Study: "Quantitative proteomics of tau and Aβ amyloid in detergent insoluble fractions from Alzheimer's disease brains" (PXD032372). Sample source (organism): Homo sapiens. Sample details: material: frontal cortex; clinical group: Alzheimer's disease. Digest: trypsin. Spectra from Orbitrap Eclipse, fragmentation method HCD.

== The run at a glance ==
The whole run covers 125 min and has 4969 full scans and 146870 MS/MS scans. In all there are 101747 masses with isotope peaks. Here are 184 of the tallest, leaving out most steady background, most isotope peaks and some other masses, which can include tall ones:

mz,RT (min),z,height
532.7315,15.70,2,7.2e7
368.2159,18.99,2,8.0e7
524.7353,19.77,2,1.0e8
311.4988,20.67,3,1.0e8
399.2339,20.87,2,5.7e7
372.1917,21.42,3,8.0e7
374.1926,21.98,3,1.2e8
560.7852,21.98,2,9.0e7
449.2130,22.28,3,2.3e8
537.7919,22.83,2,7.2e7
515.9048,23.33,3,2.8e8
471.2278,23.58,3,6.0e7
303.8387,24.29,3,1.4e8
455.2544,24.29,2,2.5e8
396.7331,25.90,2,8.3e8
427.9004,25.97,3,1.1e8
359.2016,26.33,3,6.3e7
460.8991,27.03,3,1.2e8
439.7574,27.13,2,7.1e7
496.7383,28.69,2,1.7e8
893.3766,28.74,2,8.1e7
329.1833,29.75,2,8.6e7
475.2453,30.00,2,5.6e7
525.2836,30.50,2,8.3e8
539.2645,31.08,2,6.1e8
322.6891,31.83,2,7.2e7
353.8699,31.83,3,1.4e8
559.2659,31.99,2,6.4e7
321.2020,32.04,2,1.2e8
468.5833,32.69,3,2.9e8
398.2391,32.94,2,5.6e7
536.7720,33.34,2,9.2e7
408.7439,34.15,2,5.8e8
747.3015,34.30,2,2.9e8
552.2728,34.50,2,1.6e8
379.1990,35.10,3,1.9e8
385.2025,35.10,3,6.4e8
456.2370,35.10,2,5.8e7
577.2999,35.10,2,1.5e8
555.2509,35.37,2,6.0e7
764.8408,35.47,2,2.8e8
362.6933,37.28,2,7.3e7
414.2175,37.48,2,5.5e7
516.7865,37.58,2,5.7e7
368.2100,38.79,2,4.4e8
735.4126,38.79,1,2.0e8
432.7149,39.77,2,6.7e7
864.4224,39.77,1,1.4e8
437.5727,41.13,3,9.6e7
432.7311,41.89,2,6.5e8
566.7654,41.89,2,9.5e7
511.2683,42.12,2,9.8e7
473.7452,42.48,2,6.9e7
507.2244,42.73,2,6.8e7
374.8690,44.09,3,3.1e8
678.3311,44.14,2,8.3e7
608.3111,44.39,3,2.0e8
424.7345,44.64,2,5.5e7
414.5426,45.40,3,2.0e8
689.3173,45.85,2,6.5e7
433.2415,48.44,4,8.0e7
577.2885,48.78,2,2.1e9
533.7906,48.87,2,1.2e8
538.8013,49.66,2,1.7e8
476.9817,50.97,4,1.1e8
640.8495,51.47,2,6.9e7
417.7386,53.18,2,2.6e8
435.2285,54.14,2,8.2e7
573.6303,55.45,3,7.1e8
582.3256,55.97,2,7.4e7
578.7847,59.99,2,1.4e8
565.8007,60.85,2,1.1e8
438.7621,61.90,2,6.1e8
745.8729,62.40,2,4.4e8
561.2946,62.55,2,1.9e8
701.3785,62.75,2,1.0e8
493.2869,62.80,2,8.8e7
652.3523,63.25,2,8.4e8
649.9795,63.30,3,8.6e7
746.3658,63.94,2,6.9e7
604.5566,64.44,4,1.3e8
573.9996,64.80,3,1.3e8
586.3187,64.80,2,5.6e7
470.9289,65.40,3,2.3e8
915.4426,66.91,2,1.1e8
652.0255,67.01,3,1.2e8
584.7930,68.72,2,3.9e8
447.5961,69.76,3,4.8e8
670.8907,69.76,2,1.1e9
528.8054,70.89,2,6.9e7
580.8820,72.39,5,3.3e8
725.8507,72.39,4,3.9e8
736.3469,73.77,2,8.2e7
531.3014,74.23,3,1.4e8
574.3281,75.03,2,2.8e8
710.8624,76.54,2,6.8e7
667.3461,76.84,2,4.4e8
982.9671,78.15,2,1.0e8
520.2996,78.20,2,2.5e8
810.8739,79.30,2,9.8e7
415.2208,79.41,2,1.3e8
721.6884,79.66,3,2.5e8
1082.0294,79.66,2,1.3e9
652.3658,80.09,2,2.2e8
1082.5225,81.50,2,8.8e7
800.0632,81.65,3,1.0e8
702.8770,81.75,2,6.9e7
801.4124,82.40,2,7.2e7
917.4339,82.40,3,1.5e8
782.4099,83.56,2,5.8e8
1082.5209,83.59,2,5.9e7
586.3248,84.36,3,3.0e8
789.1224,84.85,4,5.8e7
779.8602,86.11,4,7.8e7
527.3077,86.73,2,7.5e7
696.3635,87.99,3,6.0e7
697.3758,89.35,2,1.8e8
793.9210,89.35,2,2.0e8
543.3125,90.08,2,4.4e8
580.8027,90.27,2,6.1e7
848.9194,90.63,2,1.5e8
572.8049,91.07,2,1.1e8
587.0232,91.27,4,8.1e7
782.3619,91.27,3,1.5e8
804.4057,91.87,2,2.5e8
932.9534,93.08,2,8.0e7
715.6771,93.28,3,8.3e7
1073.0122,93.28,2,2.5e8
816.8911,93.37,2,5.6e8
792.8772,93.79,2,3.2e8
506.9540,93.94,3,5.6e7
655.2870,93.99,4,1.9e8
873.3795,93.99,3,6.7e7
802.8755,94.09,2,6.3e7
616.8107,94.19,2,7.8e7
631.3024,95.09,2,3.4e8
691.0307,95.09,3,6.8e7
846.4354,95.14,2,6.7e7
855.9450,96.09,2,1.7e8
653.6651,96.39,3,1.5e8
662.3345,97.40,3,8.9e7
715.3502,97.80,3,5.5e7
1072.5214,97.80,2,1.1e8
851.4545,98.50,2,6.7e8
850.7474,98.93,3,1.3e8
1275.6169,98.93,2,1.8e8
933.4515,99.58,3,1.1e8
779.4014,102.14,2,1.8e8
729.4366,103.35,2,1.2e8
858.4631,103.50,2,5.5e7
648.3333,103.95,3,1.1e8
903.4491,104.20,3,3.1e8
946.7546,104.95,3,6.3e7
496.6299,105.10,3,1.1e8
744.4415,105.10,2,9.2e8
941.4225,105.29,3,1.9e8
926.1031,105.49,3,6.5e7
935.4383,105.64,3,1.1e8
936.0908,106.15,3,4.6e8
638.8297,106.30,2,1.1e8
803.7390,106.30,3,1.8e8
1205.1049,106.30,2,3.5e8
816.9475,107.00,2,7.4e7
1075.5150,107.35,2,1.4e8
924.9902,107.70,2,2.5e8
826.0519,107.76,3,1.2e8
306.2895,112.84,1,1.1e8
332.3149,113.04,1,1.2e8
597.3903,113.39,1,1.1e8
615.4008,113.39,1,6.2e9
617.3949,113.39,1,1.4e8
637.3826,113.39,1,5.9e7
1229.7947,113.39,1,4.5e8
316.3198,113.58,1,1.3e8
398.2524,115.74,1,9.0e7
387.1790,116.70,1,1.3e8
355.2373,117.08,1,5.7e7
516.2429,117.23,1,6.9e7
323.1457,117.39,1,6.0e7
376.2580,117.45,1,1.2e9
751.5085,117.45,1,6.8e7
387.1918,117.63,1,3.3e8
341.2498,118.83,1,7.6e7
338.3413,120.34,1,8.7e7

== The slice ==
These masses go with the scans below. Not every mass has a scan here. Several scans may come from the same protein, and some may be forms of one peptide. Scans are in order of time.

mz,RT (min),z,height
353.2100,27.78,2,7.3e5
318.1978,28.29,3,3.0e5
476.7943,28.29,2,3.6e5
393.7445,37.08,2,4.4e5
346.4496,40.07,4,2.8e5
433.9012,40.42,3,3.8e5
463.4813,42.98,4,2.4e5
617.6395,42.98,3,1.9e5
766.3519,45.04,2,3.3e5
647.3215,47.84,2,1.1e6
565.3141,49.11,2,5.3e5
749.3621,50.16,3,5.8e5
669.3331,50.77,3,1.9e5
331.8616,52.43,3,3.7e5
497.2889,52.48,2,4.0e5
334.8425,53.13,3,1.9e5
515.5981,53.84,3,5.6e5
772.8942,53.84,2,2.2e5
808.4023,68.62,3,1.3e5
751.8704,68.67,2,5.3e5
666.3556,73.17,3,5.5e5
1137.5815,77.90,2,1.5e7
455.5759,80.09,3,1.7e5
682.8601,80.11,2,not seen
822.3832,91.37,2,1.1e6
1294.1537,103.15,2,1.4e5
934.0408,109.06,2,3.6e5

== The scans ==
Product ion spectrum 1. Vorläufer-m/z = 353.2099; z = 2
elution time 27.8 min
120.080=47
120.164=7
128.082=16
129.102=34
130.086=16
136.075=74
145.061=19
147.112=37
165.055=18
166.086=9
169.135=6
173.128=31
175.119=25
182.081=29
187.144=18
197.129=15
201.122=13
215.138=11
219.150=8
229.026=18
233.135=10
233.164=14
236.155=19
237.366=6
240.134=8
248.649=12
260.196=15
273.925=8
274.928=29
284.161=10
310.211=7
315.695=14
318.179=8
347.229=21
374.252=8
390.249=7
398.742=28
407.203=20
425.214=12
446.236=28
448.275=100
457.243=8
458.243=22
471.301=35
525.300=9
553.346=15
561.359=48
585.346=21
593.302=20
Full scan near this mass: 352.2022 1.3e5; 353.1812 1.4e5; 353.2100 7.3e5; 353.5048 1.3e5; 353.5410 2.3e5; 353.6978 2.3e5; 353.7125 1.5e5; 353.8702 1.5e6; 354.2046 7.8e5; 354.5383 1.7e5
Likeliest peptide: GSLTSLK
Estimated probability: 98%
From: Translation initiation factor IF-2, mitochondrial (MTIF2, P46199) (or a close relative)
Fragment annotation:
120.080=47 (unknown)
120.164=7 (unknown)
128.082=16 (unknown)
129.102=34 (y1-H2O)
130.086=16 (y1-NH3)
136.075=74 (unknown)
145.061=19 (b2)
147.112=37 (y1)
165.055=18 (unknown)
166.086=9 (unknown)
169.135=6 (unknown)
173.128=31 (unknown)
175.119=25 (unknown)
182.081=29 (unknown)
187.144=18 (unknown)
197.129=15 (unknown)
201.122=13 (unknown)
215.138=11 (unknown)
219.150=8 (unknown)
229.026=18 (unknown)
233.135=10 (unknown)
233.164=14 (unknown)
236.155=19 (unknown)
237.366=6 (unknown)
240.134=8 (b3-H2O)
248.649=12 (unknown)
260.196=15 (y2)
273.925=8 (unknown)
274.928=29 (unknown)
284.161=10 (unknown)
310.211=7 (unknown)
315.695=14 (y6-H2O++)
318.179=8 (unknown)
347.229=21 (y3)
374.252=8 (unknown)
390.249=7 (unknown)
398.742=28 (unknown)
407.203=20 (unknown)
425.214=12 (unknown)
446.236=28 (unknown)
448.275=100 (y4)
457.243=8 (unknown)
458.243=22 (unknown)
471.301=35 (unknown)
525.300=9 (unknown)
553.346=15 (unknown)
561.359=48 (y5)
585.346=21 (unknown)
593.302=20 (unknown)

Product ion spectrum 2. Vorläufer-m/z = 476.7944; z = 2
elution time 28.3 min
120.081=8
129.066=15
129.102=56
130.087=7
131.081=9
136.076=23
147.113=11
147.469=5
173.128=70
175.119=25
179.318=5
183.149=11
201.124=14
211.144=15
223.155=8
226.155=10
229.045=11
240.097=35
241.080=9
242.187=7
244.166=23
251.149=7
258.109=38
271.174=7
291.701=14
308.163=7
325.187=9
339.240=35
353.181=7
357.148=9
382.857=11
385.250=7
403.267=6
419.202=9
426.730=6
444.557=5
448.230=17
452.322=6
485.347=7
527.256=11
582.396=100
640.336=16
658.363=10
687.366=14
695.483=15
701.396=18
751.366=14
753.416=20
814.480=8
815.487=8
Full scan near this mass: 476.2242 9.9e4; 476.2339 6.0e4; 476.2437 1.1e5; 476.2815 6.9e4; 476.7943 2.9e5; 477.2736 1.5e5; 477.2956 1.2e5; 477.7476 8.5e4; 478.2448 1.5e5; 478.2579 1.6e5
Likeliest peptide: EQIPLKPK
Estimated probability: 99%
From: Translation initiation factor IF-2, mitochondrial (MTIF2, P46199)
Fragment annotation:
120.081=8 (unknown)
129.066=15 (unknown)
129.102=56 (y1-H2O)
130.087=7 (y1-NH3)
131.081=9 (unknown)
136.076=23 (unknown)
147.113=11 (y1)
147.469=5 (unknown)
173.128=70 (unknown)
175.119=25 (unknown)
179.318=5 (unknown)
183.149=11 (unknown)
201.124=14 (unknown)
211.144=15 (unknown)
223.155=8 (unknown)
226.155=10 (y2-H2O)
229.045=11 (unknown)
240.097=35 (b2-H2O)
241.080=9 (b2-NH3)
242.187=7 (unknown)
244.166=23 (y2)
251.149=7 (unknown)
258.109=38 (b2)
271.174=7 (unknown)
291.701=14 (y5++)
308.163=7 (unknown)
325.187=9 (unknown)
339.240=35 (int PLK)
353.181=7 (b3-H2O)
357.148=9 (unknown)
382.857=11 (unknown)
385.250=7 (unknown)
403.267=6 (unknown)
419.202=9 (unknown)
426.730=6 (unknown)
444.557=5 (unknown)
448.230=17 (unknown)
452.322=6 (int IPLK)
485.347=7 (y4)
527.256=11 (unknown)
582.396=100 (y5)
640.336=16 (unknown)
658.363=10 (unknown)
687.366=14 (unknown)
695.483=15 (y6)
701.396=18 (unknown)
751.366=14 (unknown)
753.416=20 (unknown)
814.480=8 (unknown)
815.487=8 (unknown)

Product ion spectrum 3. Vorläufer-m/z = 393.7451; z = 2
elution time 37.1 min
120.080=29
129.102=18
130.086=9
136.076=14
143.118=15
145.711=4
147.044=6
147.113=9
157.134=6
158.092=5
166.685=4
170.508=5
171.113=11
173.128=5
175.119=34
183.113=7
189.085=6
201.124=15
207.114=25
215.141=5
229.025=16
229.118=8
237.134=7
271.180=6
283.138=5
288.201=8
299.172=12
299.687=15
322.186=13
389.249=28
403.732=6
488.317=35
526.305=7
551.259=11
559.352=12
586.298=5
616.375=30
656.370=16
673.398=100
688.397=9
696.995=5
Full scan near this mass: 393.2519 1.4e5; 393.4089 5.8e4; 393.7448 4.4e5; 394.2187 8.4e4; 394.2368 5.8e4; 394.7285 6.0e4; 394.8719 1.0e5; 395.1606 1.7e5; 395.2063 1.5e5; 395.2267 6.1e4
Likeliest peptide: LGQVTLR
Estimated probability: 99%
From: Kinesin-like protein KIF3C (KIF3C, O14782) (or a close relative)
Fragment annotation:
120.080=29 (unknown)
129.102=18 (unknown)
130.086=9 (unknown)
136.076=14 (unknown)
143.118=15 (a2)
145.711=4 (unknown)
147.044=6 (unknown)
147.113=9 (unknown)
157.134=6 (unknown)
158.092=5 (y1-NH3)
166.685=4 (unknown)
170.508=5 (unknown)
171.113=11 (b2)
173.128=5 (int VT-CO)
175.119=34 (y1)
183.113=7 (int VT-H2O)
189.085=6 (unknown)
201.124=15 (int VT)
207.114=25 (unknown)
215.141=5 (unknown)
229.025=16 (unknown)
229.118=8 (unknown)
237.134=7 (unknown)
271.180=6 (a3)
283.138=5 (unknown)
288.201=8 (y2)
299.172=12 (b3)
299.687=15 (y5-H2O++)
322.186=13 (unknown)
389.249=28 (y3)
403.732=6 (unknown)
488.317=35 (y4)
526.305=7 (unknown)
551.259=11 (unknown)
559.352=12 (unknown)
586.298=5 (unknown)
616.375=30 (y5)
656.370=16 (y6-NH3)
673.398=100 (y6)
688.397=9 (unknown)
696.995=5 (unknown)

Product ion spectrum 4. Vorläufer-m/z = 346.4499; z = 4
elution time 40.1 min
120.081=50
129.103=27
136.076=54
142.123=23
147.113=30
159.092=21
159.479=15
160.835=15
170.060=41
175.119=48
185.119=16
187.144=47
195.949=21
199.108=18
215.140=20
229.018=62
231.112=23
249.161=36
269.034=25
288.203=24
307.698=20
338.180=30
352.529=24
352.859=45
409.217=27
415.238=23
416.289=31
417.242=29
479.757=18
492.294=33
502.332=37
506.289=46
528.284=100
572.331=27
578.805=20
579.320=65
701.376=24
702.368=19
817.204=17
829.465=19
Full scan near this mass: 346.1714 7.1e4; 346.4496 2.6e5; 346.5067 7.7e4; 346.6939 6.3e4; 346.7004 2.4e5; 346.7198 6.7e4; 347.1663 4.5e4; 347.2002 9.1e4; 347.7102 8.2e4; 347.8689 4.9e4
Likeliest peptide: ILTPEKEHFIR
Estimated probability: 99%
From: Myosin phosphatase Rho-interacting protein (MPRIP, Q6WCQ1)
Fragment annotation:
120.081=50 (Imm-F)
129.103=27 (unknown)
136.076=54 (unknown)
142.123=23 (unknown)
147.113=30 (unknown)
159.092=21 (unknown)
159.479=15 (unknown)
160.835=15 (unknown)
170.060=41 (unknown)
175.119=48 (y1)
185.119=16 (unknown)
187.144=47 (unknown)
195.949=21 (unknown)
199.108=18 (unknown)
215.140=20 (unknown)
229.018=62 (unknown)
231.112=23 (unknown)
249.161=36 (unknown)
269.034=25 (unknown)
288.203=24 (y2)
307.698=20 (unknown)
338.180=30 (unknown)
352.529=24 (y8+++)
352.859=45 (unknown)
409.217=27 (unknown)
415.238=23 (y6++)
416.289=31 (unknown)
417.242=29 (unknown)
479.757=18 (y7++)
492.294=33 (unknown)
502.332=37 (unknown)
506.289=46 (unknown)
528.284=100 (y8++)
572.331=27 (y4)
578.805=20 (y9++)
579.320=65 (unknown)
701.376=24 (y5)
702.368=19 (unknown)
817.204=17 (unknown)
829.465=19 (y6)

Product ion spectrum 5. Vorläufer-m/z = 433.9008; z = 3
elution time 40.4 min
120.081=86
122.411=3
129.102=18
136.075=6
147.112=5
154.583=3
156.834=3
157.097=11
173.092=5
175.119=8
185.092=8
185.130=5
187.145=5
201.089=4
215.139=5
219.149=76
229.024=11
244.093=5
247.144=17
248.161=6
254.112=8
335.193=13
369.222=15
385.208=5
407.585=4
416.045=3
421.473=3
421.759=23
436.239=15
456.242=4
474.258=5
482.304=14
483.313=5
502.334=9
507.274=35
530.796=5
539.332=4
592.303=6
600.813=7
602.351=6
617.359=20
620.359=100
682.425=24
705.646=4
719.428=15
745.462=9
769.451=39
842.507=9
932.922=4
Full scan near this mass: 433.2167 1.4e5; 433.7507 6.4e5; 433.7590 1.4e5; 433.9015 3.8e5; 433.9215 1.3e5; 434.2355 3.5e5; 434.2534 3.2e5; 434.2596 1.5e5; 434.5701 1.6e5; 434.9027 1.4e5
Likeliest peptide: VNEDPKDTLLR
Estimated probability: 90%
From: Kinesin-like protein KIF3C (KIF3C, O14782)
Fragment annotation:
120.081=86 (unknown)
122.411=3 (unknown)
129.102=18 (unknown)
136.075=6 (unknown)
147.112=5 (unknown)
154.583=3 (unknown)
156.834=3 (unknown)
157.097=11 (unknown)
173.092=5 (unknown)
175.119=8 (y1)
185.092=8 (unknown)
185.130=5 (unknown)
187.145=5 (unknown)
201.089=4 (unknown)
215.139=5 (unknown)
219.149=76 (unknown)
229.024=11 (unknown)
244.093=5 (unknown)
247.144=17 (unknown)
248.161=6 (unknown)
254.112=8 (unknown)
335.193=13 (unknown)
369.222=15 (unknown)
385.208=5 (unknown)
407.585=4 (unknown)
416.045=3 (unknown)
421.473=3 (unknown)
421.759=23 (y7++)
436.239=15 (unknown)
456.242=4 (unknown)
474.258=5 (unknown)
482.304=14 (unknown)
483.313=5 (unknown)
502.334=9 (y4)
507.274=35 (unknown)
530.796=5 (unknown)
539.332=4 (unknown)
592.303=6 (y10-NH3++)
600.813=7 (y10++)
602.351=6 (unknown)
617.359=20 (y5)
620.359=100 (unknown)
682.425=24 (unknown)
705.646=4 (unknown)
719.428=15 (unknown)
745.462=9 (y6)
769.451=39 (unknown)
842.507=9 (y7)
932.922=4 (unknown)
Likely also present: FVIATSTK, charge 2, m/z 433.75; its peaks: 147.112 y1 | 247.144 b2 | 248.161 y2 | 335.193 y3 | 436.239 y4 | 507.274 y5 | 620.359 y6 | 719.428 y7

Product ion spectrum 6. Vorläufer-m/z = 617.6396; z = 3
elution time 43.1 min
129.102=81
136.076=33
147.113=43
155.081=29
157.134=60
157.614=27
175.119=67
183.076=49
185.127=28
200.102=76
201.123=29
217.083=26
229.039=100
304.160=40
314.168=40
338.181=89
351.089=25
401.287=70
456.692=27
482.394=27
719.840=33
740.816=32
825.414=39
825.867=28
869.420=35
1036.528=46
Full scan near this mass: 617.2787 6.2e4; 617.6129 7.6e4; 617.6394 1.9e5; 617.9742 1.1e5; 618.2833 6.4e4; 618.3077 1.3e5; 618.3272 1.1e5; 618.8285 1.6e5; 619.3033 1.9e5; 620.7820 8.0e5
Likeliest peptide: LAEVEC(cam)LAESHQHLSK
Estimated probability: 90%
From: Chromodomain-helicase-DNA-binding protein 5 (CHD5, Q8TDI0)
Fragment annotation:
129.102=81 (y1-H2O)
136.076=33 (unknown)
147.113=43 (y1)
155.081=29 (unknown)
157.134=60 (a2)
157.614=27 (unknown)
175.119=67 (unknown)
183.076=49 (unknown)
185.127=28 (b2)
200.102=76 (unknown)
201.123=29 (unknown)
217.083=26 (unknown)
229.039=100 (unknown)
304.160=40 (unknown)
314.168=40 (b3)
338.181=89 (int HLS)
351.089=25 (unknown)
401.287=70 (unknown)
456.692=27 (unknown)
482.394=27 (unknown)
719.840=33 (y12++)
740.816=32 (unknown)
825.414=39 (unknown)
825.867=28 (unknown)
869.420=35 (y15++)
1036.528=46 (y9)

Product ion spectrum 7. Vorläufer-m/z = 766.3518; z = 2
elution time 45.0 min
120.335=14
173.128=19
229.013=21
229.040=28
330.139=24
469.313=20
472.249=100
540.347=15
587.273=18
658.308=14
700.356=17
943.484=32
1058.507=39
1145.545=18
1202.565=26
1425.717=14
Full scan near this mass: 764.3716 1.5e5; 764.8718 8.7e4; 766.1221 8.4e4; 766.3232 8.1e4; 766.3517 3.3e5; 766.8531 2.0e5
Likeliest peptide: SGGGAGSN(deam)GSVLDPAER
Estimated probability: 90%
From: Isoform 2 of Plectin (PLEC, Q15149-2) (or a close relative)
Fragment annotation:
120.335=14 (unknown)
173.128=19 (unknown)
229.013=21 (unknown)
229.040=28 (unknown)
330.139=24 (b5)
469.313=20 (unknown)
472.249=100 (y4)
540.347=15 (unknown)
587.273=18 (y5)
658.308=14 (unknown)
700.356=17 (y6)
943.484=32 (y9)
1058.507=39 (y10)
1145.545=18 (y11)
1202.565=26 (y12)
1425.717=14 (unknown)

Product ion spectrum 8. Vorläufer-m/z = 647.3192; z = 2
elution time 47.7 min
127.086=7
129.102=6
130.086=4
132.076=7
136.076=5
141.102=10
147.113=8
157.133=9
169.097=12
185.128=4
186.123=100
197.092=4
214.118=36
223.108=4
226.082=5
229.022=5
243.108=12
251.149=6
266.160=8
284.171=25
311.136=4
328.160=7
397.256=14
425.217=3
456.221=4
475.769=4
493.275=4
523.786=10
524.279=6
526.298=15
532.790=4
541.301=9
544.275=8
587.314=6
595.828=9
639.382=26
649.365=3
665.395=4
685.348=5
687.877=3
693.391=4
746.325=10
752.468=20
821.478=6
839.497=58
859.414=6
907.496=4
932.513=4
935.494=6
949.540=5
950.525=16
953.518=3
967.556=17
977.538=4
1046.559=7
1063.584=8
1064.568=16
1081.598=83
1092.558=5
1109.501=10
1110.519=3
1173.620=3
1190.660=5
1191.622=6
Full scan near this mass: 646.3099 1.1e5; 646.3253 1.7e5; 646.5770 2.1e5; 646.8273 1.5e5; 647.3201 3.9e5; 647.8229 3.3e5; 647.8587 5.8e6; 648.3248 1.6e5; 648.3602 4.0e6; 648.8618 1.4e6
Likeliest peptide: ALSYLSDGPNEK
Estimated probability: 60%
Next best: other (prob. 40%)
From: Importin subunit alpha-7 (KPNA6, O60684), if the peptide is right
Fragment annotation:
127.086=7 (unknown)
129.102=6 (y1-H2O)
130.086=4 (y1-NH3)
132.076=7 (unknown)
136.076=5 (Imm-Y)
141.102=10 (unknown)
147.113=8 (y1)
157.133=9 (a2)
169.097=12 (unknown)
185.128=4 (b2)
186.123=100 (unknown)
197.092=4 (unknown)
214.118=36 (unknown)
223.108=4 (unknown)
226.082=5 (unknown)
229.022=5 (unknown)
243.108=12 (unknown)
251.149=6 (unknown)
266.160=8 (unknown)
284.171=25 (unknown)
311.136=4 (unknown)
328.160=7 (unknown)
397.256=14 (unknown)
425.217=3 (unknown)
456.221=4 (unknown)
475.769=4 (unknown)
493.275=4 (unknown)
523.786=10 (unknown)
524.279=6 (unknown)
526.298=15 (unknown)
532.790=4 (unknown)
541.301=9 (unknown)
544.275=8 (y5)
587.314=6 (unknown)
595.828=9 (unknown)
639.382=26 (unknown)
649.365=3 (unknown)
665.395=4 (unknown)
685.348=5 (unknown)
687.877=3 (unknown)
693.391=4 (unknown)
746.325=10 (y7)
752.468=20 (unknown)
821.478=6 (unknown)
839.497=58 (unknown)
859.414=6 (y8)
907.496=4 (unknown)
932.513=4 (unknown)
935.494=6 (unknown)
949.540=5 (unknown)
950.525=16 (unknown)
953.518=3 (unknown)
967.556=17 (unknown)
977.538=4 (unknown)
1046.559=7 (unknown)
1063.584=8 (unknown)
1064.568=16 (unknown)
1081.598=83 (unknown)
1092.558=5 (unknown)
1109.501=10 (y10)
1110.519=3 (unknown)
1173.620=3 (unknown)
1190.660=5 (unknown)
1191.622=6 (unknown)

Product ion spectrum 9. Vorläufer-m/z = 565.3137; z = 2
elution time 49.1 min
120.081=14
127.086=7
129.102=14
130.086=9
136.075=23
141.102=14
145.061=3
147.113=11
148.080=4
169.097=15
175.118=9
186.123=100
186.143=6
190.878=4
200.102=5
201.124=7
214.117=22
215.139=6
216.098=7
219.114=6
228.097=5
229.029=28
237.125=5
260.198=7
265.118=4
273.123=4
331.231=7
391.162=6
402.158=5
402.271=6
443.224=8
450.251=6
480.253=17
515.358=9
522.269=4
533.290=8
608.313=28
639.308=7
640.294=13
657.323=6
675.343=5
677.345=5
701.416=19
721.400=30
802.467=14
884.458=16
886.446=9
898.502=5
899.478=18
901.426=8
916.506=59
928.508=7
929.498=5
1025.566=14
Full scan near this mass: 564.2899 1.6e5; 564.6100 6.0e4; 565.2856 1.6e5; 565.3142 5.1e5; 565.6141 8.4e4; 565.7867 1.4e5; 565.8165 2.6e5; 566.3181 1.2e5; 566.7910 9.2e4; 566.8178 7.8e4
Likeliest peptide: NVNTGELAAIK
Estimated probability: 99%
From: Mitogen-activated protein kinase kinase kinase kinase 3 (MAP4K3, Q8IVH8)
Fragment annotation:
120.081=14 (unknown)
127.086=7 (unknown)
129.102=14 (y1-H2O)
130.086=9 (y1-NH3)
136.075=23 (unknown)
141.102=14 (unknown)
145.061=3 (unknown)
147.113=11 (y1)
148.080=4 (unknown)
169.097=15 (unknown)
175.118=9 (unknown)
186.123=100 (a2)
186.143=6 (unknown)
190.878=4 (unknown)
200.102=5 (unknown)
201.124=7 (unknown)
214.117=22 (b2)
215.139=6 (unknown)
216.098=7 (int NT)
219.114=6 (unknown)
228.097=5 (unknown)
229.029=28 (unknown)
237.125=5 (unknown)
260.198=7 (y2)
265.118=4 (unknown)
273.123=4 (unknown)
331.231=7 (y3)
391.162=6 (unknown)
402.158=5 (unknown)
402.271=6 (y4)
443.224=8 (unknown)
450.251=6 (y9-NH3++)
480.253=17 (unknown)
515.358=9 (y5)
522.269=4 (unknown)
533.290=8 (unknown)
608.313=28 (unknown)
639.308=7 (unknown)
640.294=13 (unknown)
657.323=6 (unknown)
675.343=5 (unknown)
677.345=5 (unknown)
701.416=19 (y7)
721.400=30 (unknown)
802.467=14 (y8)
884.458=16 (unknown)
886.446=9 (unknown)
898.502=5 (y9-H2O)
899.478=18 (y9-NH3)
901.426=8 (unknown)
916.506=59 (y9)
928.508=7 (unknown)
929.498=5 (unknown)
1025.566=14 (unknown)
Likely also present: SGTYLQGTFR, charge 2, m/z 565.29; its peaks: 145.061 b2 | 175.118 y1 | 480.253 y4 | 608.313 y5 | 721.400 y6 | 884.458 y7

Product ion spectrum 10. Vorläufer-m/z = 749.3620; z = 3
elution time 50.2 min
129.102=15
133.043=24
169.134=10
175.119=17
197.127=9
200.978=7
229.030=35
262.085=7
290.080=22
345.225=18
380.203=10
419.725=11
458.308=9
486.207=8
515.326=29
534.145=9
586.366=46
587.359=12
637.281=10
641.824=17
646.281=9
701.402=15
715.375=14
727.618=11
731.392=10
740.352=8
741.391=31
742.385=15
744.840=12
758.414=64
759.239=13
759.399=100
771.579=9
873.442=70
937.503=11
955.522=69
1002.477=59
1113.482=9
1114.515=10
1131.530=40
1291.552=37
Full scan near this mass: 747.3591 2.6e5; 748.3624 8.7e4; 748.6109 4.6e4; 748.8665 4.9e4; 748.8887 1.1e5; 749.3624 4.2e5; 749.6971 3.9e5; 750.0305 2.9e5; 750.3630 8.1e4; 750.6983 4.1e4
Likeliest peptide: KGVSQTGTPVC(cam)EEDGDAGLGIR
Estimated probability: 99%
From: TP53-binding protein 1 (TP53BP1, Q12888)
Fragment annotation:
129.102=15 (unknown)
133.043=24 (Imm-C(cam))
169.134=10 (int PV-CO)
175.119=17 (y1)
197.127=9 (int PV)
200.978=7 (unknown)
229.030=35 (unknown)
262.085=7 (int C(cam)E-CO)
290.080=22 (int C(cam)E)
345.225=18 (y3)
380.203=10 (b8++)
419.725=11 (b9-H2O++)
458.308=9 (y4)
486.207=8 (unknown)
515.326=29 (y5)
534.145=9 (unknown)
586.366=46 (y6)
587.359=12 (unknown)
637.281=10 (y12-H2O++)
641.824=17 (unknown)
646.281=9 (y12++)
701.402=15 (unknown)
715.375=14 (unknown)
727.618=11 (unknown)
731.392=10 (unknown)
740.352=8 (unknown)
741.391=31 (b8-H2O)
742.385=15 (unknown)
744.840=12 (b14++)
758.414=64 (y8)
759.239=13 (unknown)
759.399=100 (b8)
771.579=9 (unknown)
873.442=70 (y9)
937.503=11 (b10-H2O)
955.522=69 (b10)
1002.477=59 (y10)
1113.482=9 (unknown)
1114.515=10 (unknown)
1131.530=40 (y11)
1291.552=37 (y12)

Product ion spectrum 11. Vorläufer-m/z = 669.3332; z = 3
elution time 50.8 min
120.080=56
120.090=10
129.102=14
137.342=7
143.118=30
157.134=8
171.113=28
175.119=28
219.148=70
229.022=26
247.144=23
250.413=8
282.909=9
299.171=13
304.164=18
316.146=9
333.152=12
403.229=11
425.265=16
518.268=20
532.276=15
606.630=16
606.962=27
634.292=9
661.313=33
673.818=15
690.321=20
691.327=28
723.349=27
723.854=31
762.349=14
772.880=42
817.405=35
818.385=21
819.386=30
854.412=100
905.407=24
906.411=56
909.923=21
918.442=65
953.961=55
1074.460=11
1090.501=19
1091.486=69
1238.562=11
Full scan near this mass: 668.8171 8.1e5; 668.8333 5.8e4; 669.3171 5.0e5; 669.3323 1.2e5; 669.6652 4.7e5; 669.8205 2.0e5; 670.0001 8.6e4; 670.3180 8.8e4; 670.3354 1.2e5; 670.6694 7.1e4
Likeliest peptide: VAQYVVREEDGVEEVER
Estimated probability: 99%
From: Chromodomain-helicase-DNA-binding protein 5 (CHD5, Q8TDI0)
Fragment annotation:
120.080=56 (unknown)
120.090=10 (unknown)
129.102=14 (unknown)
137.342=7 (unknown)
143.118=30 (a2)
157.134=8 (unknown)
171.113=28 (b2)
175.119=28 (y1)
219.148=70 (unknown)
229.022=26 (unknown)
247.144=23 (unknown)
250.413=8 (unknown)
282.909=9 (unknown)
299.171=13 (b3)
304.164=18 (y2)
316.146=9 (unknown)
333.152=12 (unknown)
403.229=11 (y3)
425.265=16 (unknown)
518.268=20 (unknown)
532.276=15 (y4)
606.630=16 (unknown)
606.962=27 (unknown)
634.292=9 (unknown)
661.313=33 (y5)
673.818=15 (y11++)
690.321=20 (unknown)
691.327=28 (unknown)
723.349=27 (y12++)
723.854=31 (y12++ iso1)
762.349=14 (unknown)
772.880=42 (y13++)
817.405=35 (y7)
818.385=21 (unknown)
819.386=30 (unknown)
854.412=100 (y14++)
905.407=24 (unknown)
906.411=56 (unknown)
909.923=21 (y15-NH3++)
918.442=65 (y15++)
953.961=55 (y16++)
1074.460=11 (unknown)
1090.501=19 (unknown)
1091.486=69 (unknown)
1238.562=11 (unknown)

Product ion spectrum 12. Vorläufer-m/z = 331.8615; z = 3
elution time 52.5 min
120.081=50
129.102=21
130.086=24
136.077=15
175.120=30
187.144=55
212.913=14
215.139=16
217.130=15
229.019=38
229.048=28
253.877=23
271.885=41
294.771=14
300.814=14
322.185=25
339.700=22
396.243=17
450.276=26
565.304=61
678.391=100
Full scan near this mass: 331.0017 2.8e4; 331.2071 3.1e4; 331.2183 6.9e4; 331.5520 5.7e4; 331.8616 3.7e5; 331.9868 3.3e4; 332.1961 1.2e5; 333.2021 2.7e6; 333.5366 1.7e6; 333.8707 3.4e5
Likeliest peptide: TTLLDKFR
Estimated probability: 99%
From: Translation initiation factor IF-2, mitochondrial (MTIF2, P46199)
Fragment annotation:
120.081=50 (Imm-F)
129.102=21 (unknown)
130.086=24 (unknown)
136.077=15 (unknown)
175.120=30 (y1)
187.144=55 (int TL-CO)
212.913=14 (unknown)
215.139=16 (int TL)
217.130=15 (y3-NH3++)
229.019=38 (unknown)
229.048=28 (unknown)
253.877=23 (unknown)
271.885=41 (unknown)
294.771=14 (unknown)
300.814=14 (unknown)
322.185=25 (y2)
339.700=22 (y5++)
396.243=17 (y6++)
450.276=26 (y3)
565.304=61 (y4)
678.391=100 (y5)

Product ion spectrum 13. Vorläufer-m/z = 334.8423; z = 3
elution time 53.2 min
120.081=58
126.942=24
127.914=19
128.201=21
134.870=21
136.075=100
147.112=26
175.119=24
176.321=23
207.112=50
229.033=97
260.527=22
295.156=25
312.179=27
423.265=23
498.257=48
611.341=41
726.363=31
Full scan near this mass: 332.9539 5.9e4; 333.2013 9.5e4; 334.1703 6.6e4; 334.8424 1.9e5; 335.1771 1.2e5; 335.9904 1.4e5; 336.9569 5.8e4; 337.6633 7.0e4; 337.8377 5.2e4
Likeliest peptide: IYDIWHR
Estimated probability: 99%
From: Chromodomain-helicase-DNA-binding protein 5 (CHD5, Q8TDI0)
Fragment annotation:
120.081=58 (unknown)
126.942=24 (unknown)
127.914=19 (unknown)
128.201=21 (unknown)
134.870=21 (unknown)
136.075=100 (Imm-Y)
147.112=26 (unknown)
175.119=24 (y1)
176.321=23 (unknown)
207.112=50 (unknown)
229.033=97 (unknown)
260.527=22 (unknown)
295.156=25 (unknown)
312.179=27 (y2)
423.265=23 (unknown)
498.257=48 (y3)
611.341=41 (y4)
726.363=31 (y5)

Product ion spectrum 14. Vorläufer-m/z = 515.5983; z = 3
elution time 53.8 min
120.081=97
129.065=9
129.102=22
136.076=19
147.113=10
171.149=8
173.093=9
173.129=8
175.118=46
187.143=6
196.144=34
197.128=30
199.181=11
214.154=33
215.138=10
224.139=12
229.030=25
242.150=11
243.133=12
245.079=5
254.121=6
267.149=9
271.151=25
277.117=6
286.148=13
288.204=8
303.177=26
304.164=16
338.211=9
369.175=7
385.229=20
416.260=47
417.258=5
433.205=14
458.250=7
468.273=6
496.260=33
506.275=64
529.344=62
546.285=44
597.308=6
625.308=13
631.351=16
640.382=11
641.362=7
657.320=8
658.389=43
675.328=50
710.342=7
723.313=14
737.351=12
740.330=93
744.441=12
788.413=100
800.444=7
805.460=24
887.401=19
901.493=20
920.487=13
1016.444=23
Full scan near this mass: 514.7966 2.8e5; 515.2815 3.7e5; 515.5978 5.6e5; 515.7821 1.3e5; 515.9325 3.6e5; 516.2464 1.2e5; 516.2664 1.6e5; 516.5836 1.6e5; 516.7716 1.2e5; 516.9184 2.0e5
Likeliest peptide: RNPQEDFELIQR
Estimated probability: 99%
From: Mitogen-activated protein kinase kinase kinase kinase 3 (MAP4K3, Q8IVH8)
Fragment annotation:
120.081=97 (Imm-F)
129.065=9 (unknown)
129.102=22 (unknown)
136.076=19 (unknown)
147.113=10 (unknown)
171.149=8 (unknown)
173.093=9 (unknown)
173.129=8 (unknown)
175.118=46 (y1)
187.143=6 (unknown)
196.144=34 (unknown)
197.128=30 (unknown)
199.181=11 (unknown)
214.154=33 (int IQ-CO)
215.138=10 (int EL-CO)
224.139=12 (unknown)
229.030=25 (unknown)
242.150=11 (int IQ)
243.133=12 (int EL)
245.079=5 (unknown)
254.121=6 (b2-NH3)
267.149=9 (unknown)
271.151=25 (b2)
277.117=6 (int FE)
286.148=13 (y2-NH3)
288.204=8 (unknown)
303.177=26 (y2)
304.164=16 (unknown)
338.211=9 (unknown)
369.175=7 (unknown)
385.229=20 (unknown)
416.260=47 (y3)
417.258=5 (unknown)
433.205=14 (unknown)
458.250=7 (unknown)
468.273=6 (unknown)
496.260=33 (b4)
506.275=64 (unknown)
529.344=62 (y4)
546.285=44 (unknown)
597.308=6 (a5)
625.308=13 (b5)
631.351=16 (unknown)
640.382=11 (y5-H2O)
641.362=7 (y5-NH3)
657.320=8 (unknown)
658.389=43 (y5)
675.328=50 (unknown)
710.342=7 (unknown)
723.313=14 (b6-NH3)
737.351=12 (unknown)
740.330=93 (b6)
744.441=12 (unknown)
788.413=100 (unknown)
800.444=7 (unknown)
805.460=24 (y6)
887.401=19 (b7)
901.493=20 (unknown)
920.487=13 (y7)
1016.444=23 (b8)

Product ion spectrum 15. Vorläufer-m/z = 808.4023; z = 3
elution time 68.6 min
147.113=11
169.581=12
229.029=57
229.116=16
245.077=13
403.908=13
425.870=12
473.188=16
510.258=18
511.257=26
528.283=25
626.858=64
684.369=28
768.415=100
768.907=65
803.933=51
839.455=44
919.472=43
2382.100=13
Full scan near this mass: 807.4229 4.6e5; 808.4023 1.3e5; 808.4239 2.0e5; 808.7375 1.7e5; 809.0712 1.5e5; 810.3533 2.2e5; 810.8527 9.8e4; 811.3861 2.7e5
Likeliest peptide: LDEDLC(cam)AAPAN(deam)GGNVSRPPVTLR
Estimated probability: 90%
From: Poly(rC)-binding protein 4 (PCBP4, P57723)
Fragment annotation:
147.113=11 (unknown)
169.581=12 (unknown)
229.029=57 (unknown)
229.116=16 (b2)
245.077=13 (int DE)
403.908=13 (unknown)
425.870=12 (unknown)
473.188=16 (b4)
510.258=18 (unknown)
511.257=26 (unknown)
528.283=25 (unknown)
626.858=64 (y12++)
684.369=28 (y13++)
768.415=100 (y15++)
768.907=65 (unknown)
803.933=51 (y16++)
839.455=44 (y17++)
919.472=43 (y18++)
2382.100=13 (unknown)

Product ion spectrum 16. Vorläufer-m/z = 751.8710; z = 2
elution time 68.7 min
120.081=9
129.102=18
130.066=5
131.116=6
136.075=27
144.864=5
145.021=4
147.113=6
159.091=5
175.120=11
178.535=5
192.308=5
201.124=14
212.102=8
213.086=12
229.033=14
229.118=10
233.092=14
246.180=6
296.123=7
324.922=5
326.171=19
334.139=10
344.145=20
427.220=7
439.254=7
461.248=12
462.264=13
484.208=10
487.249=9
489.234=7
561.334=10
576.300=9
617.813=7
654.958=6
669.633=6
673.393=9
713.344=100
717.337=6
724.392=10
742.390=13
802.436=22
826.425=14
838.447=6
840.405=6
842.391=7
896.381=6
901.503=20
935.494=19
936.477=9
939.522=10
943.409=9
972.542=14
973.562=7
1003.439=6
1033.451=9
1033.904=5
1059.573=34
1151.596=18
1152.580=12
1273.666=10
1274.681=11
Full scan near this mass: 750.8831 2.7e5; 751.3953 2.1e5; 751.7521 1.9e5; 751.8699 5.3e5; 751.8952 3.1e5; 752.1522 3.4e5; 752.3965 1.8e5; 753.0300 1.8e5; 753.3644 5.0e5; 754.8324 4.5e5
Likeliest peptide: YSTPDLIPEGPEGK
Estimated probability: 90%
From: Chromodomain-helicase-DNA-binding protein 5 (CHD5, Q8TDI0)
Fragment annotation:
120.081=9 (unknown)
129.102=18 (y1-H2O)
130.066=5 (unknown)
131.116=6 (unknown)
136.075=27 (Imm-Y)
144.864=5 (unknown)
145.021=4 (unknown)
147.113=6 (y1)
159.091=5 (unknown)
175.120=11 (unknown)
178.535=5 (unknown)
192.308=5 (unknown)
201.124=14 (unknown)
212.102=8 (unknown)
213.086=12 (unknown)
229.033=14 (unknown)
229.118=10 (unknown)
233.092=14 (b2-H2O)
246.180=6 (unknown)
296.123=7 (unknown)
324.922=5 (unknown)
326.171=19 (int PDL)
334.139=10 (b3-H2O)
344.145=20 (unknown)
427.220=7 (int TPDL)
439.254=7 (int PDLI)
461.248=12 (y9-H2O++)
462.264=13 (unknown)
484.208=10 (unknown)
487.249=9 (y5)
489.234=7 (unknown)
561.334=10 (unknown)
576.300=9 (y11++)
617.813=7 (y12-H2O++)
654.958=6 (unknown)
669.633=6 (unknown)
673.393=9 (unknown)
713.344=100 (y7)
717.337=6 (unknown)
724.392=10 (unknown)
742.390=13 (unknown)
802.436=22 (unknown)
826.425=14 (y8)
838.447=6 (unknown)
840.405=6 (unknown)
842.391=7 (unknown)
896.381=6 (unknown)
901.503=20 (unknown)
935.494=19 (unknown)
936.477=9 (unknown)
939.522=10 (y9)
943.409=9 (unknown)
972.542=14 (unknown)
973.562=7 (unknown)
1003.439=6 (unknown)
1033.451=9 (unknown)
1033.904=5 (unknown)
1059.573=34 (unknown)
1151.596=18 (y11)
1152.580=12 (unknown)
1273.666=10 (unknown)
1274.681=11 (unknown)

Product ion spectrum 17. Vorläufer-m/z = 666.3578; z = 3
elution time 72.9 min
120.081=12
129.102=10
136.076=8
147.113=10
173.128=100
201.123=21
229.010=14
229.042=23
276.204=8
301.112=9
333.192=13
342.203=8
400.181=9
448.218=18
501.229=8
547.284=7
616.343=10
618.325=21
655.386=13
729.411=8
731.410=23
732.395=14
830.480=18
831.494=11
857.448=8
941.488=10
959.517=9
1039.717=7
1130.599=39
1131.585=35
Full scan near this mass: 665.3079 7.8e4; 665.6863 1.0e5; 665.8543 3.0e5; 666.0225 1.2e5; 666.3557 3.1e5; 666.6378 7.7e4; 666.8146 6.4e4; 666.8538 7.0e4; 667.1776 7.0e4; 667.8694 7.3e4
Likeliest peptide: unknown
Part of the spectrum fits: TVGNEVIAVDWK, charge 2, m/z 665.85; its peaks: 147.113 y1 | 201.123 b2 | 333.192 y2 | 448.218 y3 | 501.229 b5 | 547.284 y4 | 618.325 y5 | 731.410 y6 | 830.480 y7 | 959.517 y8

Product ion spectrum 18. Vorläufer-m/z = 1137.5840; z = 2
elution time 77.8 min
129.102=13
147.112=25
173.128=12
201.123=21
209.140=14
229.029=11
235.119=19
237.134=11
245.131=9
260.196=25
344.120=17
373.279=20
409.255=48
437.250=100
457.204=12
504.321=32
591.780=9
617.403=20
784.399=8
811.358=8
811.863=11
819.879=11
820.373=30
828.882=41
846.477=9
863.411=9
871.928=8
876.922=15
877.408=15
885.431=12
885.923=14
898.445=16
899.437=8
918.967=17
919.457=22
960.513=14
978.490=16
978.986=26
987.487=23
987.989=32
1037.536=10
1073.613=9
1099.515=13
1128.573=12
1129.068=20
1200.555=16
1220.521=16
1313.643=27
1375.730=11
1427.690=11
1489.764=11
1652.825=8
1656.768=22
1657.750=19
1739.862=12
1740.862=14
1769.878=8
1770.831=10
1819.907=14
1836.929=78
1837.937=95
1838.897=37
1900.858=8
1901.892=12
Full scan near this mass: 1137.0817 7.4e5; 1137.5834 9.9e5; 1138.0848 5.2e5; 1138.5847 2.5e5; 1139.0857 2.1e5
Likeliest peptide: VHSIEYENETLNLENTKLK
Estimated probability: 60%
Next best: other (prob. 40%)
From: Protein BCAP (ODF2L, Q9ULJ1), if the peptide is right
Fragment annotation:
129.102=13 (y1-H2O)
147.112=25 (y1)
173.128=12 (unknown)
201.123=21 (unknown)
209.140=14 (a2)
229.029=11 (unknown)
235.119=19 (unknown)
237.134=11 (b2)
245.131=9 (unknown)
260.196=25 (y2)
344.120=17 (unknown)
373.279=20 (unknown)
409.255=48 (a4)
437.250=100 (b4)
457.204=12 (unknown)
504.321=32 (unknown)
591.780=9 (unknown)
617.403=20 (unknown)
784.399=8 (unknown)
811.358=8 (unknown)
811.863=11 (unknown)
819.879=11 (unknown)
820.373=30 (unknown)
828.882=41 (unknown)
846.477=9 (unknown)
863.411=9 (unknown)
871.928=8 (unknown)
876.922=15 (unknown)
877.408=15 (unknown)
885.431=12 (unknown)
885.923=14 (unknown)
898.445=16 (unknown)
899.437=8 (unknown)
918.967=17 (unknown)
919.457=22 (y15++)
960.513=14 (unknown)
978.490=16 (unknown)
978.986=26 (unknown)
987.487=23 (unknown)
987.989=32 (unknown)
1037.536=10 (unknown)
1073.613=9 (unknown)
1099.515=13 (unknown)
1128.573=12 (parent-H2O++)
1129.068=20 (parent-NH3++)
1200.555=16 (unknown)
1220.521=16 (unknown)
1313.643=27 (unknown)
1375.730=11 (unknown)
1427.690=11 (unknown)
1489.764=11 (unknown)
1652.825=8 (unknown)
1656.768=22 (unknown)
1657.750=19 (unknown)
1739.862=12 (unknown)
1740.862=14 (unknown)
1769.878=8 (unknown)
1770.831=10 (unknown)
1819.907=14 (y15-H2O)
1836.929=78 (unknown)
1837.937=95 (unknown)
1838.897=37 (unknown)
1900.858=8 (unknown)
1901.892=12 (unknown)

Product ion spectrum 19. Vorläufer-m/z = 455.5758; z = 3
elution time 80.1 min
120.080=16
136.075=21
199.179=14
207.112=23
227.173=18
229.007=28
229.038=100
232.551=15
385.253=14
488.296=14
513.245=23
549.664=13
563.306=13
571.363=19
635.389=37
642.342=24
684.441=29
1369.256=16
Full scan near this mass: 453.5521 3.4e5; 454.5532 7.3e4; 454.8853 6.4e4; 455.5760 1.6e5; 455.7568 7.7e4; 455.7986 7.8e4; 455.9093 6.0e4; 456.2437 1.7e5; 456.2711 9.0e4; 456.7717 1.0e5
Likeliest peptide: HIDFPIPC(cam)PLR
Estimated probability: 90%
From: Mitogen-activated protein kinase kinase kinase kinase 3 (MAP4K3, Q8IVH8)
Fragment annotation:
120.080=16 (Imm-F)
136.075=21 (unknown)
199.179=14 (unknown)
207.112=23 (unknown)
227.173=18 (unknown)
229.007=28 (unknown)
229.038=100 (unknown)
232.551=15 (unknown)
385.253=14 (y3)
488.296=14 (unknown)
513.245=23 (b4)
549.664=13 (unknown)
563.306=13 (unknown)
571.363=19 (unknown)
635.389=37 (unknown)
642.342=24 (y5)
684.441=29 (unknown)
1369.256=16 (unknown)

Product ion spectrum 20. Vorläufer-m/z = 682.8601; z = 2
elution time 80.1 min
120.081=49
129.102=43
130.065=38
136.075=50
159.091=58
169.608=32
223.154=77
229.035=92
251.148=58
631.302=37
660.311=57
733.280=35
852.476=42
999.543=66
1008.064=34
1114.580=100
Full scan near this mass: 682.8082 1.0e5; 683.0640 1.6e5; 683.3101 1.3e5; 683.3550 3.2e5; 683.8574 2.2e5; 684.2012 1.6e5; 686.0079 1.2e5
Likeliest peptide: HIDFPIPC(cam)PLR
Estimated probability: 90%
From: Mitogen-activated protein kinase kinase kinase kinase 3 (MAP4K3, Q8IVH8)
Fragment annotation:
120.081=49 (Imm-F)
129.102=43 (unknown)
130.065=38 (unknown)
136.075=50 (unknown)
159.091=58 (unknown)
169.608=32 (unknown)
223.154=77 (a2)
229.035=92 (unknown)
251.148=58 (b2)
631.302=37 (unknown)
660.311=57 (unknown)
733.280=35 (unknown)
852.476=42 (y7)
999.543=66 (y8)
1008.064=34 (unknown)
1114.580=100 (y9)

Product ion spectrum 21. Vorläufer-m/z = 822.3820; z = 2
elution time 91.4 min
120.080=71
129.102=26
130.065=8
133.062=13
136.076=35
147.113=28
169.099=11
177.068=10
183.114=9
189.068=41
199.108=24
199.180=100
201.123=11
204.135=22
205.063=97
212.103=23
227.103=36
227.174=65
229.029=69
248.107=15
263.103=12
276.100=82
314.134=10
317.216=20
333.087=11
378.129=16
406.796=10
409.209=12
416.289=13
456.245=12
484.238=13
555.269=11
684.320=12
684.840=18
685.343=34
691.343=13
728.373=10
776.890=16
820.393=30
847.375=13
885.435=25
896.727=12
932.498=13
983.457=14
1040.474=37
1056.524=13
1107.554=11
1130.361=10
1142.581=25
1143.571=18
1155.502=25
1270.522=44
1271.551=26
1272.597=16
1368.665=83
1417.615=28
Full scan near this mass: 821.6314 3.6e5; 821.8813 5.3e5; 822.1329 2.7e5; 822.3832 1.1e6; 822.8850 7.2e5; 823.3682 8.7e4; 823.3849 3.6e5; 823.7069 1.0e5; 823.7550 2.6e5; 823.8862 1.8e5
Likeliest peptide: LLFDDGYEC(cam)DVLGK
Estimated probability: 99%
From: TP53-binding protein 1 (TP53BP1, Q12888)
Fragment annotation:
120.080=71 (Imm-F)
129.102=26 (y1-H2O)
130.065=8 (unknown)
133.062=13 (unknown)
136.076=35 (Imm-Y)
147.113=28 (y1)
169.099=11 (unknown)
177.068=10 (unknown)
183.114=9 (unknown)
189.068=41 (unknown)
199.108=24 (unknown)
199.180=100 (a2)
201.123=11 (unknown)
204.135=22 (y2)
205.063=97 (unknown)
212.103=23 (unknown)
227.103=36 (unknown)
227.174=65 (b2)
229.029=69 (unknown)
248.107=15 (unknown)
263.103=12 (unknown)
276.100=82 (unknown)
314.134=10 (unknown)
317.216=20 (y3)
333.087=11 (unknown)
378.129=16 (int FDD)
406.796=10 (unknown)
409.209=12 (unknown)
416.289=13 (y4)
456.245=12 (unknown)
484.238=13 (unknown)
555.269=11 (unknown)
684.320=12 (unknown)
684.840=18 (unknown)
685.343=34 (unknown)
691.343=13 (y6)
728.373=10 (unknown)
776.890=16 (unknown)
820.393=30 (y7)
847.375=13 (unknown)
885.435=25 (unknown)
896.727=12 (unknown)
932.498=13 (unknown)
983.457=14 (y8)
1040.474=37 (y9)
1056.524=13 (unknown)
1107.554=11 (unknown)
1130.361=10 (unknown)
1142.581=25 (unknown)
1143.571=18 (unknown)
1155.502=25 (y10)
1270.522=44 (y11)
1271.551=26 (unknown)
1272.597=16 (unknown)
1368.665=83 (unknown)
1417.615=28 (y12)
Likely also present: M(ox)GAPESGLAEYLFDK, charge 2, m/z 822.38; its peaks: 205.063 b2 | 276.100 b3 | 409.209 y3 | 885.435 y7 | 1142.581 y10 | 1368.665 y12

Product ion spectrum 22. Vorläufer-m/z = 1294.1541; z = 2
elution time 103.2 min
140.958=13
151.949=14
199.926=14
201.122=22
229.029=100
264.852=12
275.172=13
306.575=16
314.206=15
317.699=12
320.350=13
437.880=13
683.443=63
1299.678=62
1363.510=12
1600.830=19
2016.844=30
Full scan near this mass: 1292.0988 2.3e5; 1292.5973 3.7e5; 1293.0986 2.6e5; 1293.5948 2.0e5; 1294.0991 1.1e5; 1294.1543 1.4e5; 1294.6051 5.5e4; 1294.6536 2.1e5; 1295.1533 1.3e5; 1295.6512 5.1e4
Likeliest peptide: SILIDESTQATEPEC(cam)MVPVVLGAK
Estimated probability: 90%
From: Regulator of nonsense transcripts 1 (UPF1, Q92900)
Fragment annotation:
140.958=13 (unknown)
151.949=14 (unknown)
199.926=14 (unknown)
201.122=22 (b2)
229.029=100 (unknown)
264.852=12 (unknown)
275.172=13 (y3)
306.575=16 (unknown)
314.206=15 (b3)
317.699=12 (unknown)
320.350=13 (unknown)
437.880=13 (unknown)
683.443=63 (y7)
1299.678=62 (y12)
1363.510=12 (unknown)
1600.830=19 (unknown)
2016.844=30 (unknown)

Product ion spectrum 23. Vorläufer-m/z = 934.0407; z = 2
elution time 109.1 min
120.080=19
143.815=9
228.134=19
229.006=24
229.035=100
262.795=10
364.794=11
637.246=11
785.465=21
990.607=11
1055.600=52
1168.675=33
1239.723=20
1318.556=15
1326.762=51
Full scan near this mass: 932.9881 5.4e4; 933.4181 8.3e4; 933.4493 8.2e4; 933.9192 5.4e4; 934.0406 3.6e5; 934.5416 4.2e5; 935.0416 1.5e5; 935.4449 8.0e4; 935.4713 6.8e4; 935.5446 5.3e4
Likeliest peptide: INLSLSALGNVIAALAGNR
Estimated probability: 90%
From: Kinesin-like protein KIF3C (KIF3C, O14782)
Fragment annotation:
120.080=19 (unknown)
143.815=9 (unknown)
228.134=19 (b2)
229.006=24 (unknown)
229.035=100 (unknown)
262.795=10 (unknown)
364.794=11 (unknown)
637.246=11 (unknown)
785.465=21 (y8)
990.607=11 (unknown)
1055.600=52 (y11)
1168.675=33 (y12)
1239.723=20 (y13)
1318.556=15 (unknown)
1326.762=51 (y14)

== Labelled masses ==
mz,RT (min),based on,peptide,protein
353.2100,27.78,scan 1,GSLTSLK,MTIF2 (or a close relative)
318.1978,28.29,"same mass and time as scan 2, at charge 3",EQIPLKPK,MTIF2
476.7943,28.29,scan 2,EQIPLKPK,MTIF2
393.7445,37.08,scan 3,LGQVTLR,KIF3C (or a close relative)
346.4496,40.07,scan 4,ILTPEKEHFIR,MPRIP
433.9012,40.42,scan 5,VNEDPKDTLLR,KIF3C
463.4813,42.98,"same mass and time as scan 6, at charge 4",LAEVEC(cam)LAESHQHLSK,CHD5
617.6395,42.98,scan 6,LAEVEC(cam)LAESHQHLSK,CHD5
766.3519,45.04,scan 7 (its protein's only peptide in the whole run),SGGGAGSN(deam)GSVLDPAER,PLEC (or a close relative) (rests on one peptide)
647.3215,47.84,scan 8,ALSYLSDGPNEK (uncertain),"KPNA6, if the peptide is right"
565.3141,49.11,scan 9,NVNTGELAAIK,MAP4K3
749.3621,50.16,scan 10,KGVSQTGTPVC(cam)EEDGDAGLGIR,TP53BP1
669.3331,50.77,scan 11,VAQYVVREEDGVEEVER,CHD5
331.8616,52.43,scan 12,TTLLDKFR,MTIF2
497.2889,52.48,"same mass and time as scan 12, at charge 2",TTLLDKFR,MTIF2
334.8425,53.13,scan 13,IYDIWHR,CHD5
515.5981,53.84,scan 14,RNPQEDFELIQR,MAP4K3
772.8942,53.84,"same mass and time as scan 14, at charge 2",RNPQEDFELIQR,MAP4K3
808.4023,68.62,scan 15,LDEDLC(cam)AAPAN(deam)GGNVSRPPVTLR,PCBP4
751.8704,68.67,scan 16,YSTPDLIPEGPEGK,CHD5
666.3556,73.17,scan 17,unassigned,-
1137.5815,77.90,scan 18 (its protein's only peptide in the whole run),VHSIEYENETLNLENTKLK (uncertain),"ODF2L, if the peptide is right (rests on one peptide)"
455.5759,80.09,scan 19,HIDFPIPC(cam)PLR,MAP4K3
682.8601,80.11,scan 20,HIDFPIPC(cam)PLR,MAP4K3
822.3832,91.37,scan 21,LLFDDGYEC(cam)DVLGK,TP53BP1
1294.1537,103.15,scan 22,SILIDESTQATEPEC(cam)MVPVVLGAK,UPF1
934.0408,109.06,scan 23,INLSLSALGNVIAALAGNR,KIF3C

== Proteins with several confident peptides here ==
- Scans 1, 2 and 12: 3 peptides of Translation initiation factor IF-2, mitochondrial (MTIF2, P46199). These scans cover residues 194-201, 499-506 and 671-677 of its 727 residues. 1 of the peptides could also come from a close relative.
- Scans 3, 5 and 23: 3 peptides of Kinesin-like protein KIF3C (KIF3C, O14782). These scans cover residues 39-45, 293-311 and 371-381 of its 793 residues. 1 of the peptides could also come from a close relative.
- Scans 6, 11, 13 and 16: 4 peptides of Chromodomain-helicase-DNA-binding protein 5 (CHD5, Q8TDI0). These scans cover residues 1290-1306, 1524-1537, 1732-1738 and 1829-1844 of its 1954 residues.
- Scans 9, 14, 19 and 20: 3 peptides of Mitogen-activated protein kinase kinase kinase kinase 3 (MAP4K3, Q8IVH8). These scans cover residues 10-21, 35-45 and 713-723 of its 894 residues.
- Scans 10 and 21: 2 peptides of TP53-binding protein 1 (TP53BP1, Q12888). These scans cover residues 1365-1386 and 1517-1530 of its 1972 residues.